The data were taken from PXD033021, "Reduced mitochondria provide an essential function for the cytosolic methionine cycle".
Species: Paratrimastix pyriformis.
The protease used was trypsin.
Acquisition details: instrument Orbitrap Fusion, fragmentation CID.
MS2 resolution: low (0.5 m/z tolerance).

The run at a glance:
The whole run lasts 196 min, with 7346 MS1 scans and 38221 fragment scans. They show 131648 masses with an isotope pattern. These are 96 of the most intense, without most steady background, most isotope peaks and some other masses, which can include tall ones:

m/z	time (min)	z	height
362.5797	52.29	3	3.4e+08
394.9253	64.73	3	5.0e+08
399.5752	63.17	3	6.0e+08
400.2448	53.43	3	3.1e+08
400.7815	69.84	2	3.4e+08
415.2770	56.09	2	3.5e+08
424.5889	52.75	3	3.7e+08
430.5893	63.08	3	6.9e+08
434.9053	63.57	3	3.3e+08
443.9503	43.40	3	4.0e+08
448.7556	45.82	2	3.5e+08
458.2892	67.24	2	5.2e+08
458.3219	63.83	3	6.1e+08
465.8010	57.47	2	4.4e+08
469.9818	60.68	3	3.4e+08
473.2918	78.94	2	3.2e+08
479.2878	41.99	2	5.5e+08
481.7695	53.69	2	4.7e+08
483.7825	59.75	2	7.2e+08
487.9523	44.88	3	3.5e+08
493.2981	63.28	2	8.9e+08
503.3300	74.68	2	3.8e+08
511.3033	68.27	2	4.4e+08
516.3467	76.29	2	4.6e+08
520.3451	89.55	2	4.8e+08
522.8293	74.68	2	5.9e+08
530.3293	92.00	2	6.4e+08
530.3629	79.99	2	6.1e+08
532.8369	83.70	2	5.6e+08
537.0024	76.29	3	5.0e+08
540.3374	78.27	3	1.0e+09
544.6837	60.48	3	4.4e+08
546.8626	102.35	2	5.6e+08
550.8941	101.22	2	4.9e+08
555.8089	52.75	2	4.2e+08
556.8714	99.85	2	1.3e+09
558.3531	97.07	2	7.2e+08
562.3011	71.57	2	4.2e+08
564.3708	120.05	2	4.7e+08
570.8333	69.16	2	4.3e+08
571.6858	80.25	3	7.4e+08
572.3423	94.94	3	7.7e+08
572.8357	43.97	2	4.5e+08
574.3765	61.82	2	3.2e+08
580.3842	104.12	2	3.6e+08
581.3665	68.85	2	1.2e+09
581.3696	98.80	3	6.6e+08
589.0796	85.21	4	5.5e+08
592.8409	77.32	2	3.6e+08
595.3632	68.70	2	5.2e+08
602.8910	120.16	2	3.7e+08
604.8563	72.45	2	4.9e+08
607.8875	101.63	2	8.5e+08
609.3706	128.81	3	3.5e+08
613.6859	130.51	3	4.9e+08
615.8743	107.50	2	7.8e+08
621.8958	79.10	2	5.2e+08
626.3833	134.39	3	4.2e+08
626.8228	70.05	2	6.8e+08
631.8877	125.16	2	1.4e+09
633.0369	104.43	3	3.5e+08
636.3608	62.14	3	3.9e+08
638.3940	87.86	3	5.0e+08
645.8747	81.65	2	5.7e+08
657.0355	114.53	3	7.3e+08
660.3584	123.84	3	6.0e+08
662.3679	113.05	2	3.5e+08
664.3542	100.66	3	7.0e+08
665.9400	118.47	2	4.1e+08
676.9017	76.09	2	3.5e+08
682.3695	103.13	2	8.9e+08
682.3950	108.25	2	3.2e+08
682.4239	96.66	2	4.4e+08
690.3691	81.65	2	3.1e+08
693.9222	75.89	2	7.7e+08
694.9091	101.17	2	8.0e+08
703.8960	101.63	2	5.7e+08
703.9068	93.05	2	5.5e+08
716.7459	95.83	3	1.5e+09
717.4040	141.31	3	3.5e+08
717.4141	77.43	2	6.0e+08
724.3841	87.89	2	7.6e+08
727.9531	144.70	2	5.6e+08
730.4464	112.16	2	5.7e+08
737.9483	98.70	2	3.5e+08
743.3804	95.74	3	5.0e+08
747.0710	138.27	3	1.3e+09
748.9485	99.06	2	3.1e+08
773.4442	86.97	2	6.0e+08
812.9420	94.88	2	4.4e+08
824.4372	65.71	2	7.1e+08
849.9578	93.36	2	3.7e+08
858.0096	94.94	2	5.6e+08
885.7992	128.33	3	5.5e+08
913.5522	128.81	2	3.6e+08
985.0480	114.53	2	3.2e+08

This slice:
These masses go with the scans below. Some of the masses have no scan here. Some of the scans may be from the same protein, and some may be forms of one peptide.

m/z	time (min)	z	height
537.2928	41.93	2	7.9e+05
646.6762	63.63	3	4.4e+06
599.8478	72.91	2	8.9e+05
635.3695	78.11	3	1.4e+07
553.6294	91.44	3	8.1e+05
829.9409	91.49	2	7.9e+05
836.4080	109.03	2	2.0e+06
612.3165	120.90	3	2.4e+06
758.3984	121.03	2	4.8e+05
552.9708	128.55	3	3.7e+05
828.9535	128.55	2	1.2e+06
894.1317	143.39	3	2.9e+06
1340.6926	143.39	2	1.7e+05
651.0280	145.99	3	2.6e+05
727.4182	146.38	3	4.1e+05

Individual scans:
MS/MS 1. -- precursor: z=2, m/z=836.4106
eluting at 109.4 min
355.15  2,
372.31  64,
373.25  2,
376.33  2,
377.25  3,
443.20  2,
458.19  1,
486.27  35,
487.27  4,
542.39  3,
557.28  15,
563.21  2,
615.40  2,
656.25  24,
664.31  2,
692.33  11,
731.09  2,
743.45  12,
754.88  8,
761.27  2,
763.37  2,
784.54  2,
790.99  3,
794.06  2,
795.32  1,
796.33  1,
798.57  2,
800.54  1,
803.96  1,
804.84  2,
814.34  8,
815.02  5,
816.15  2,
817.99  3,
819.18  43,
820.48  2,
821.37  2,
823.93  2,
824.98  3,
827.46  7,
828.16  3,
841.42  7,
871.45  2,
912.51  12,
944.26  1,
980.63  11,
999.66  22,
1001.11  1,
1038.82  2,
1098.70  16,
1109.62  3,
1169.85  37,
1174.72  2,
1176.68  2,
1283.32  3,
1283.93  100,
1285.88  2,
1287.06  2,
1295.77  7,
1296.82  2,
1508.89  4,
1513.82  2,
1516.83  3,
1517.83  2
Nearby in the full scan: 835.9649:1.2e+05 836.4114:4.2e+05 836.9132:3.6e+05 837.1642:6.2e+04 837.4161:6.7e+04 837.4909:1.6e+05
Potential peptides: no confident match

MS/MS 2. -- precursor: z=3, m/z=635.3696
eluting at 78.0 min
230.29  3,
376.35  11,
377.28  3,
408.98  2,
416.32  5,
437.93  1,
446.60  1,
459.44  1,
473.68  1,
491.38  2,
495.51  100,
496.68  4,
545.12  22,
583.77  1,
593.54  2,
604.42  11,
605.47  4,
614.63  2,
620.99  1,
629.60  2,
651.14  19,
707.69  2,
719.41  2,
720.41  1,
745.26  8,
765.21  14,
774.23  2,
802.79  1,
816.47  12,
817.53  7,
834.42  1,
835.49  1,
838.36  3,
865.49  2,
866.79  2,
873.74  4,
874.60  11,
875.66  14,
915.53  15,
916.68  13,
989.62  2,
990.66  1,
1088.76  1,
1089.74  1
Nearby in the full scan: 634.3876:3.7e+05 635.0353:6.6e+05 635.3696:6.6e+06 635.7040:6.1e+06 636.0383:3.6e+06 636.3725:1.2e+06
Potential peptides: {"[TMT6plex]-ADK[TMT6plex]TDVPDIDK[TMT6plex]": 0.99}
Protein: Autophagy-related protein (PAPYR_13373, A0ABQ8U571)
Marked peaks: 376.35 [y_1], 491.38 [y_2], 604.42 [y_3], 719.41 [y_4], 816.47 [y_5], 915.53 [y_6], 745.26 [y_9 2+], 416.32 [b_2], 874.60 [b_4], 989.62 [b_5], 495.51 [b_5 2+], 545.12 [b_6 2+], 651.14 [b_8 2+], 707.69 [b_9 2+], 765.21 [b_10 2+], 377.28 [y_1 iso1], 605.47 [y_3 iso1], 720.41 [y_4 iso1], 817.53 [y_5 iso1], 990.66 [b_5 iso1]

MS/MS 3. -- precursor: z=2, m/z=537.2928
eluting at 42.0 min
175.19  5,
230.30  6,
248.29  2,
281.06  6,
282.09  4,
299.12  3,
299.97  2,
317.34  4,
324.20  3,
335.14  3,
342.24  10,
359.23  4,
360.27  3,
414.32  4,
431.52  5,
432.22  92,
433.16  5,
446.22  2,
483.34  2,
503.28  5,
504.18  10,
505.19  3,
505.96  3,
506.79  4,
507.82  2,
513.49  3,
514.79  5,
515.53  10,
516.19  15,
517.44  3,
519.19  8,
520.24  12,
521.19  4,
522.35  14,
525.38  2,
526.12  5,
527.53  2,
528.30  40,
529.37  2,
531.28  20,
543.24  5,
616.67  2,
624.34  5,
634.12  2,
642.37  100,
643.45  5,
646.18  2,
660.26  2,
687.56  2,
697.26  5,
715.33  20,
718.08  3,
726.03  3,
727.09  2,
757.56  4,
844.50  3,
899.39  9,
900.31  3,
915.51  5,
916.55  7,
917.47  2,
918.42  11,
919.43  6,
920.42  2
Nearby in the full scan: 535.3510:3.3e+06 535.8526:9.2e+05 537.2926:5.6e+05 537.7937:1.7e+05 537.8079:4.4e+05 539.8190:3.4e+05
Potential peptides: {"[TMT6plex]-SDVPSPSR": 0.90}
Protein: Target of rapamycin complex subunit LST8 (PAPYR_3252, A0ABQ8UTC4)
Marked peaks: 175.19 [y_1], 359.23 [y_3], 446.22 [y_4], 543.24 [y_5], 642.37 [y_6], 317.34 [b_1], 432.22 [b_2], 531.28 [b_3], 715.33 [b_5], 899.39 [b_7], 342.24 [y_3-NH3], 624.34 [y_6-H2O], 503.28 [a_3], 528.30 [prec-H2O 2+], 433.16 [b_2 iso1], 643.45 [y_6 iso1], 900.31 [b_7 iso1]

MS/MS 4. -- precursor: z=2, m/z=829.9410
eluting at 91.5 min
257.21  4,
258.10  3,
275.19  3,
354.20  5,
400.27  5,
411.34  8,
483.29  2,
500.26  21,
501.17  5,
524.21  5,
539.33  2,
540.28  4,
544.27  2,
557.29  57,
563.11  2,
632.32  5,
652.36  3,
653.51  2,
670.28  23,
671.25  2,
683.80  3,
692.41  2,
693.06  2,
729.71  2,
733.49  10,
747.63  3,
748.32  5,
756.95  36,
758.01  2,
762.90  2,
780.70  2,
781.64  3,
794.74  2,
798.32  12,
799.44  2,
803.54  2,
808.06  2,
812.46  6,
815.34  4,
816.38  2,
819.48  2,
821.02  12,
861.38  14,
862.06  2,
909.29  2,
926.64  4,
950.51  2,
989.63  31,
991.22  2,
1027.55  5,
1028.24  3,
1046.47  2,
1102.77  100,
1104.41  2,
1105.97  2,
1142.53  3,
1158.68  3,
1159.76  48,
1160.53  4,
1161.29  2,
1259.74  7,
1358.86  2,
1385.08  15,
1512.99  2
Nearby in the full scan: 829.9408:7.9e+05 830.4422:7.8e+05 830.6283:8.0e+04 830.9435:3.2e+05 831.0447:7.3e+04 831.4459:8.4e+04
Potential peptides: {"[TMT6plex]-AVTMTQQLGPQQQ": 0.99}
Protein: Receptor expression-enhancing protein 5/6 (PAPYR_5862, A0ABQ8UJ66)
Marked peaks: 275.19 [y_2], 500.26 [y_4], 557.29 [y_5], 670.28 [y_6], 798.32 [y_7], 926.64 [y_8], 1027.55 [y_9], 1158.68 [y_10], 1259.74 [y_11], 400.27 [b_2], 632.32 [b_4], 733.49 [b_5], 861.38 [b_6], 989.63 [b_7], 1102.77 [b_8], 1159.76 [b_9], 1385.08 [b_11], 1512.99 [b_12], 257.21 [y_2-H2O], 539.33 [y_5-H2O], 540.28 [y_5-NH3], 652.36 [y_6-H2O], 1142.53 [b_9-NH3], 821.02 [prec-H2O 2+], 671.25 [y_6 iso1], 799.44 [y_7 iso1]

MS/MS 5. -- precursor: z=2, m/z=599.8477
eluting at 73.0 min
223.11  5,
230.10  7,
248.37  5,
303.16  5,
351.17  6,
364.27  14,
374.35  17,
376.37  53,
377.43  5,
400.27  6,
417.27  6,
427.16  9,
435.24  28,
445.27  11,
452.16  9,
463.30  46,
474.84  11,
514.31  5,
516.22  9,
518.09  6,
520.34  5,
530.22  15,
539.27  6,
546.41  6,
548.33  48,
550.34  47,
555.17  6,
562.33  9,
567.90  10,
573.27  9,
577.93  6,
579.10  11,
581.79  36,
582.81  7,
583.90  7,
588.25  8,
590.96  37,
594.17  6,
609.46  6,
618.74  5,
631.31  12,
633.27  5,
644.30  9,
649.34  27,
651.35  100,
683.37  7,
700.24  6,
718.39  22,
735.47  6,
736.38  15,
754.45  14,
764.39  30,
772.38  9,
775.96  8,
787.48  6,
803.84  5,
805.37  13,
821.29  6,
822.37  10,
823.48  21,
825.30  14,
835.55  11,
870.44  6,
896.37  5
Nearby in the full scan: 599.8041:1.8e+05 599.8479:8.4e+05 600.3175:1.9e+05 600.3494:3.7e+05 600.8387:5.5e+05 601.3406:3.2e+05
Potential peptides: {"SYLAITSSK[TMT6plex]": 0.99}
Protein: Receptor expression-enhancing protein 5/6 (PAPYR_5862, A0ABQ8UJ66)
Marked peaks: 376.37 [y_1], 463.30 [y_2], 550.34 [y_3], 651.35 [y_4], 764.39 [y_5], 835.55 [y_6], 474.84 [y_7 2+], 364.27 [b_3], 435.24 [b_4], 548.33 [b_5], 649.34 [b_6], 736.38 [b_7], 823.48 [b_8], 445.27 [y_2-H2O], 417.27 [b_4-H2O], 530.22 [b_5-H2O], 631.31 [b_6-H2O], 718.39 [b_7-H2O], 805.37 [b_8-H2O], 223.11 [a_2], 520.34 [a_5], 590.96 [prec-H2O 2+], 377.43 [y_1 iso1]

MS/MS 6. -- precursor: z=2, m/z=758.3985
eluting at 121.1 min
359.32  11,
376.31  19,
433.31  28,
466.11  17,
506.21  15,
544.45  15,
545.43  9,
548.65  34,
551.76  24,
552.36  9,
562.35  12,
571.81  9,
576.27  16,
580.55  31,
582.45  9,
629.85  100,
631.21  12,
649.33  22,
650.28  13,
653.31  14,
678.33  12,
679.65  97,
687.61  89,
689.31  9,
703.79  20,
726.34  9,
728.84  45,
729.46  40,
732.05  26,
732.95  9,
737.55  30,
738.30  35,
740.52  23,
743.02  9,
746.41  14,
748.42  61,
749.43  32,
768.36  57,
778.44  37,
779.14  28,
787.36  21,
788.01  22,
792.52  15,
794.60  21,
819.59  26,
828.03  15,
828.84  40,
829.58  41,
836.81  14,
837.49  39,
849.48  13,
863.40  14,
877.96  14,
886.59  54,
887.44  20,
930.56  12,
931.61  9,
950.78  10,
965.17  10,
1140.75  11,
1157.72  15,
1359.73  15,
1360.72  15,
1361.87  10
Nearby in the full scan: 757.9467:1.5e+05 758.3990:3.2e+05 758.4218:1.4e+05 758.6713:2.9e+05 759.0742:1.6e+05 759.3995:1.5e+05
Potential peptides: {"[TMT6plex]-EFFDWGEK[TMT6plex]": 0.90}
Protein: Cobalamin biosynthesis protein CobT (PAPYR_335, A0ABQ8UVF1)
Marked peaks: 376.31 [y_1], 562.35 [y_3], 748.42 [y_4], 863.40 [y_5], 1157.72 [y_7], 506.21 [b_2], 653.31 [b_3], 768.36 [b_4], 359.32 [b_1 or y_1-NH3]

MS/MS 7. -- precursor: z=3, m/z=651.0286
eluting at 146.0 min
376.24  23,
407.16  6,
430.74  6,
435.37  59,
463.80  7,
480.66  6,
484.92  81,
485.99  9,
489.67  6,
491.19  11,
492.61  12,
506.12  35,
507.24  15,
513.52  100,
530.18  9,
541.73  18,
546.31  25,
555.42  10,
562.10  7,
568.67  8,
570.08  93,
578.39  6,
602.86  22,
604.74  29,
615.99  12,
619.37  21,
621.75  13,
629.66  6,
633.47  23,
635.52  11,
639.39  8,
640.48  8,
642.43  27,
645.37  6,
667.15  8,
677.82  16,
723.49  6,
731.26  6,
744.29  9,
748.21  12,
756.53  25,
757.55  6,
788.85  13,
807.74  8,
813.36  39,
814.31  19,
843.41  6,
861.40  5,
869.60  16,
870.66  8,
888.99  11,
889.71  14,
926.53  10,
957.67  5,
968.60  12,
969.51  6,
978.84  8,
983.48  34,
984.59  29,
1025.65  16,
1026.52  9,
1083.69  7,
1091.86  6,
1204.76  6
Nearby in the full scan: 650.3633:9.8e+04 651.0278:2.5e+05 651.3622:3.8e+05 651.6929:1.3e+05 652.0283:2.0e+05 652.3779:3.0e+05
Potential peptides: {"[TMT6plex]-EVVAQLVGLC[Carbamidomethyl]FPAYR": 0.90}
Protein: Receptor expression-enhancing protein 5/6 (PAPYR_5862, A0ABQ8UJ66)
Marked peaks: 506.12 [y_4], 813.36 [y_6], 407.16 [y_6 2+], 926.53 [y_7], 463.80 [y_7 2+], 983.48 [y_8], 492.61 [y_8 2+], 541.73 [y_9 2+], 756.53 [b_5], 869.60 [b_6], 435.37 [b_6 2+], 968.60 [b_7], 484.92 [b_7 2+], 1025.65 [b_8], 513.52 [b_8 2+], 570.08 [b_9 2+], 723.49 [b_11 2+], 807.74 [b_13 2+], 888.99 [b_14 2+], 507.24 [y_4 iso1], 757.55 [b_5 iso1], 814.31 [y_6 iso1], 870.66 [b_6 iso1], 969.51 [b_7 iso1], 1026.52 [b_8 iso1]

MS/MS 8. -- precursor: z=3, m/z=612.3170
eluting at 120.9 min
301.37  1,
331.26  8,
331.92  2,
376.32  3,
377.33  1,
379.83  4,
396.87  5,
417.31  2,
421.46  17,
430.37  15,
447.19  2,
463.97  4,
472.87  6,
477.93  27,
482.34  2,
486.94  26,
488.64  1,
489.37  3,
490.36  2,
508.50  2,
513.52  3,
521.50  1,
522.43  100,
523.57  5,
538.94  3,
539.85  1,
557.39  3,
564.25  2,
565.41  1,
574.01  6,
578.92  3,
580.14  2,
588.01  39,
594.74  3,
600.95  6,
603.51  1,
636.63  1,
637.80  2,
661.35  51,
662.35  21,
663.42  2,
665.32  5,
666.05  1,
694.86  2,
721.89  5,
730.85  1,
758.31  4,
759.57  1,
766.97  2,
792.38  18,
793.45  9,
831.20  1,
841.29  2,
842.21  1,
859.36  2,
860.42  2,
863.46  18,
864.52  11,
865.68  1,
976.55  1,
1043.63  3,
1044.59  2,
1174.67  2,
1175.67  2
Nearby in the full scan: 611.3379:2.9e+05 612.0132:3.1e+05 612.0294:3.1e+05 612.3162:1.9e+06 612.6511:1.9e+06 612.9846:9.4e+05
Potential peptides: {"[TMT6plex]-HDFETLAMPFIER": 0.99}
Protein: Cobalamin biosynthesis protein CobT (PAPYR_335, A0ABQ8UVF1)
Marked peaks: 661.35 [y_5], 331.26 [y_5 2+], 792.38 [y_6], 396.87 [y_6 2+], 863.46 [y_7], 976.55 [y_8], 758.31 [b_4], 379.83 [b_4 2+], 859.36 [b_5], 430.37 [b_5 2+], 486.94 [b_6 2+], 1043.63 [b_7], 522.43 [b_7 2+], 588.01 [b_8 2+], 841.29 [b_5-H2O], 421.46 [b_5-H2O 2+], 477.93 [b_6-H2O 2+], 578.92 [b_8-H2O 2+], 662.35 [y_5 iso1], 793.45 [y_6 iso1], 842.21 [b_5-H2O iso1], 864.52 [y_7 iso1], 1044.59 [b_7 iso1]

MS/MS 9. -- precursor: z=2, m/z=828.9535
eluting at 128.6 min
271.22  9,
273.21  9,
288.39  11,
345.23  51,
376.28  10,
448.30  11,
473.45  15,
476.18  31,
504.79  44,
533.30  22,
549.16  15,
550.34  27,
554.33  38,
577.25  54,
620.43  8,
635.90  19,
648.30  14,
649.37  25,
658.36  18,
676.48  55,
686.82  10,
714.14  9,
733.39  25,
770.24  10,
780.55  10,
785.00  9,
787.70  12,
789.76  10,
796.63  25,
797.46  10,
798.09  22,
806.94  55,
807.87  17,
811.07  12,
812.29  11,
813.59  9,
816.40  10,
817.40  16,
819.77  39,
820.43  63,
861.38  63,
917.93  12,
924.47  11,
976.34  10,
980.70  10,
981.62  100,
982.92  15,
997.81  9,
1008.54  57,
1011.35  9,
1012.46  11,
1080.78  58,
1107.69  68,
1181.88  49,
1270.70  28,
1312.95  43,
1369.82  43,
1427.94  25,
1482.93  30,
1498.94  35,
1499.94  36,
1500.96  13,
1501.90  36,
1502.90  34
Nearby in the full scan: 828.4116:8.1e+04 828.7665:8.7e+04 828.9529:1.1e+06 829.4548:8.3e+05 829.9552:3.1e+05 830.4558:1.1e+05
Potential peptides: {"[TMT6plex]-DMTVGQFVYVIR": 0.99}
Protein: Autophagy-related protein (PAPYR_13373, A0ABQ8U571)
Marked peaks: 288.39 [y_2], 550.34 [y_4], 649.37 [y_5], 796.63 [y_6], 924.47 [y_7], 981.62 [y_8], 1080.78 [y_9], 1181.88 [y_10], 1312.95 [y_11], 345.23 [b_1], 476.18 [b_2], 577.25 [b_3], 676.48 [b_4], 733.39 [b_5], 861.38 [b_6], 1008.54 [b_7], 1107.69 [b_8], 1270.70 [b_9], 1369.82 [b_10], 1482.93 [b_11], 271.22 [y_2-NH3], 533.30 [y_4-NH3], 658.36 [b_4-H2O], 448.30 [a_2], 549.16 [a_3], 648.30 [a_4 or y_11-H2O 2+], 820.43 [prec-H2O 2+], 797.46 [y_6 iso1]

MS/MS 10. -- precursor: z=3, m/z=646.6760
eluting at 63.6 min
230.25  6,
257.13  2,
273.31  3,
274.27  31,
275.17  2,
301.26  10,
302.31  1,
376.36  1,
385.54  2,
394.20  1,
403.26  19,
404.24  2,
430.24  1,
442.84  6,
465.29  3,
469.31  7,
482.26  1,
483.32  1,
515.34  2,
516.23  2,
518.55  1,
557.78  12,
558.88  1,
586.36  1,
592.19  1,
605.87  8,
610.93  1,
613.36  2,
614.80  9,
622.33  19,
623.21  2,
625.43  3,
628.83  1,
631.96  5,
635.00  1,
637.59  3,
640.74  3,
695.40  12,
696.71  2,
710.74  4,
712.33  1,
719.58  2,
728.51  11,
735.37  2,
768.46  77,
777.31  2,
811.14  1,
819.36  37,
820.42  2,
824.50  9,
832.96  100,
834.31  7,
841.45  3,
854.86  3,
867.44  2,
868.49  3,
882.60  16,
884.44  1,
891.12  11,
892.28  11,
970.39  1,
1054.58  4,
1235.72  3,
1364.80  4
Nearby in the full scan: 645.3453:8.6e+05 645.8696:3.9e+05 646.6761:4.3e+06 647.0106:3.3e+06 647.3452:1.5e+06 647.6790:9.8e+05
Potential peptides: {"[TMT6plex]-APAPEETERPIDEVR": 0.99}
Protein: Cobalamin biosynthesis protein CobT (PAPYR_335, A0ABQ8UVF1)
Marked peaks: 274.27 [y_2], 403.26 [y_3], 728.51 [y_6], 442.84 [y_7 2+], 557.78 [y_9 2+], 622.33 [y_10 2+], 819.36 [y_14 2+], 301.26 [b_1], 469.31 [b_3], 695.40 [b_5], 824.50 [b_6], 1054.58 [b_8], 605.87 [b_9 2+], 768.46 [b_12 2+], 832.96 [b_13 2+], 882.60 [b_14 2+], 273.31 [a_1], 640.74 [prec-H2O 3+], 404.24 [y_3 iso1]

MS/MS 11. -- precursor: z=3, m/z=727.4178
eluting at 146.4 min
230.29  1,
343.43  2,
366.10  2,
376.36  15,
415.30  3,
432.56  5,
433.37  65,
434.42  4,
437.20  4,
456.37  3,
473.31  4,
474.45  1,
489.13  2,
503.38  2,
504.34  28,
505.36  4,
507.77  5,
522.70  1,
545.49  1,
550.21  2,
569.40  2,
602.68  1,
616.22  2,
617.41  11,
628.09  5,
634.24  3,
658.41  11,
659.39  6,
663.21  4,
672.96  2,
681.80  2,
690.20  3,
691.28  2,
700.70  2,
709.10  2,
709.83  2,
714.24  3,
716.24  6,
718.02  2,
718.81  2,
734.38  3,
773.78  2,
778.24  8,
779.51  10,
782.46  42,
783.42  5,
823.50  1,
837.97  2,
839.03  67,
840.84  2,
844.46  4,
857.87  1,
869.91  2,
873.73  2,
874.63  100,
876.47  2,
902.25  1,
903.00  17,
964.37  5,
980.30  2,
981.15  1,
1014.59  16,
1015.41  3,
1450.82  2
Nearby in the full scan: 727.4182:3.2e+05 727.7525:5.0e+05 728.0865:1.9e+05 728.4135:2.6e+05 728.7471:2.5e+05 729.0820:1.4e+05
Potential peptides: {"[TMT6plex]-FGAEPIGISYDAILAGK[TMT6plex]": 0.99}
Protein: Glutathione synthase (PAPYR_8654, A0ABQ8UEV4)
Marked peaks: 376.36 [y_1], 433.37 [y_2], 504.34 [y_3], 617.41 [y_4], 505.36 [b_3], 634.24 [b_4], 844.46 [b_6], 1014.59 [b_8], 507.77 [b_8 2+], 1450.82 [b_12], 782.46 [b_13 2+], 874.63 [b_15 2+], 415.30 [y_2-H2O], 903.00 [b_16 2+ or y_16 2+], 1015.41 [b_8 iso1]

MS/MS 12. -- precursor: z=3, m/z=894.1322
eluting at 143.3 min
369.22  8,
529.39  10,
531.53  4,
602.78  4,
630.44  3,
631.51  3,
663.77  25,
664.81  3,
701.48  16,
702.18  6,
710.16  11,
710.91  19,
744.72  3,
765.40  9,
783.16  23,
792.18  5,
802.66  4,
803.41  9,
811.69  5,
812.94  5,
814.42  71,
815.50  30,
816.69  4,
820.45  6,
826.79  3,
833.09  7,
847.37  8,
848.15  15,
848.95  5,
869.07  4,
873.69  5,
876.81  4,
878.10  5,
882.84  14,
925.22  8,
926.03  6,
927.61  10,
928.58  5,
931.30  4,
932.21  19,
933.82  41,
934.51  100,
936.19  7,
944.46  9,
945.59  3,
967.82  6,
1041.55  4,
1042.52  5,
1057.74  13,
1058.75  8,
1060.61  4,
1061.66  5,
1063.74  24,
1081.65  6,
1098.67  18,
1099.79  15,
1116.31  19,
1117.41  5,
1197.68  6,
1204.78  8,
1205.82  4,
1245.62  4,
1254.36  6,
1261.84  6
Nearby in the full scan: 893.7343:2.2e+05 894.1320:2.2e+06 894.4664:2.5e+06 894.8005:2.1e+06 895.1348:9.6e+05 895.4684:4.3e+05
Potential peptides: {"[TMT6plex]-DLATGQEIFNTYGNLPNSDLLR": 0.99}
Protein: Cobalamin biosynthesis protein CobT (PAPYR_335, A0ABQ8UVF1)
Marked peaks: 814.42 [y_7], 927.61 [y_8], 1041.55 [y_9], 1098.67 [y_10], 1261.84 [y_11], 933.82 [y_16 2+], 529.39 [b_3], 630.44 [b_4], 944.46 [b_7], 1057.74 [b_8], 1204.78 [b_9], 820.45 [b_13 2+], 1081.65 [y_10-NH3], 701.48 [b_11-H2O 2+], 783.16 [b_12-H2O 2+], 925.22 [b_15-H2O 2+ or y_16-NH3 2+], 928.58 [y_8 iso1], 945.59 [b_7 iso1], 1058.75 [b_8 iso1], 1099.79 [y_10 iso1], 1205.82 [b_9 iso1]

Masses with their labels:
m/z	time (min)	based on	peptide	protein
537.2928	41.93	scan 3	[TMT6plex]-SDVPSPSR	Target of rapamycin complex subunit LST8 (A0ABQ8UTC4)
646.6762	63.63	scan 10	[TMT6plex]-APAPEETERPIDEVR	Cobalamin biosynthesis protein CobT (A0ABQ8UVF1)
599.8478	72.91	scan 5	SYLAITSSK[TMT6plex]	Receptor expression-enhancing protein 5/6 (A0ABQ8UJ66)
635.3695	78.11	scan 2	[TMT6plex]-ADK[TMT6plex]TDVPDIDK[TMT6plex]	Autophagy-related protein (A0ABQ8U571)
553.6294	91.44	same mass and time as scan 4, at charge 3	[TMT6plex]-AVTMTQQLGPQQQ	Receptor expression-enhancing protein 5/6 (A0ABQ8UJ66)
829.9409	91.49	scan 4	[TMT6plex]-AVTMTQQLGPQQQ	Receptor expression-enhancing protein 5/6 (A0ABQ8UJ66)
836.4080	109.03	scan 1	unlabelled	-
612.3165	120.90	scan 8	[TMT6plex]-HDFETLAMPFIER	Cobalamin biosynthesis protein CobT (A0ABQ8UVF1)
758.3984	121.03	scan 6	[TMT6plex]-EFFDWGEK[TMT6plex]	Cobalamin biosynthesis protein CobT (A0ABQ8UVF1)
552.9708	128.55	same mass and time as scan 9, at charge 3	[TMT6plex]-DMTVGQFVYVIR	Autophagy-related protein (A0ABQ8U571)
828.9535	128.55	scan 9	[TMT6plex]-DMTVGQFVYVIR	Autophagy-related protein (A0ABQ8U571)
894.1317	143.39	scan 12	[TMT6plex]-DLATGQEIFNTYGNLPNSDLLR	Cobalamin biosynthesis protein CobT (A0ABQ8UVF1)
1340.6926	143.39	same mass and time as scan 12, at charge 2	[TMT6plex]-DLATGQEIFNTYGNLPNSDLLR	Cobalamin biosynthesis protein CobT (A0ABQ8UVF1)
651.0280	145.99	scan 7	[TMT6plex]-EVVAQLVGLC[Carbamidomethyl]FPAYR	Receptor expression-enhancing protein 5/6 (A0ABQ8UJ66)
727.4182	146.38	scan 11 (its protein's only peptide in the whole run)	[TMT6plex]-FGAEPIGISYDAILAGK[TMT6plex]	Glutathione synthase (A0ABQ8UEV4) (rests on one peptide)

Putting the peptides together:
- Scans 2 and 9: 2 peptides of Autophagy-related protein (PAPYR_13373, A0ABQ8U571). These scans cover residues 39-49 and 57-68 of its 124 residues.
- Scans 4, 5 and 7: 3 peptides of Receptor expression-enhancing protein 5/6 (PAPYR_5862, A0ABQ8UJ66). These scans cover residues 320-343 and 444-456 of its 456 residues.
- Scans 6, 8, 10 and 12: 4 peptides of Cobalamin biosynthesis protein CobT (PAPYR_335, A0ABQ8UVF1). These scans cover residues 790-797, 919-931, 943-957 and 1017-1038 of its 1450 residues.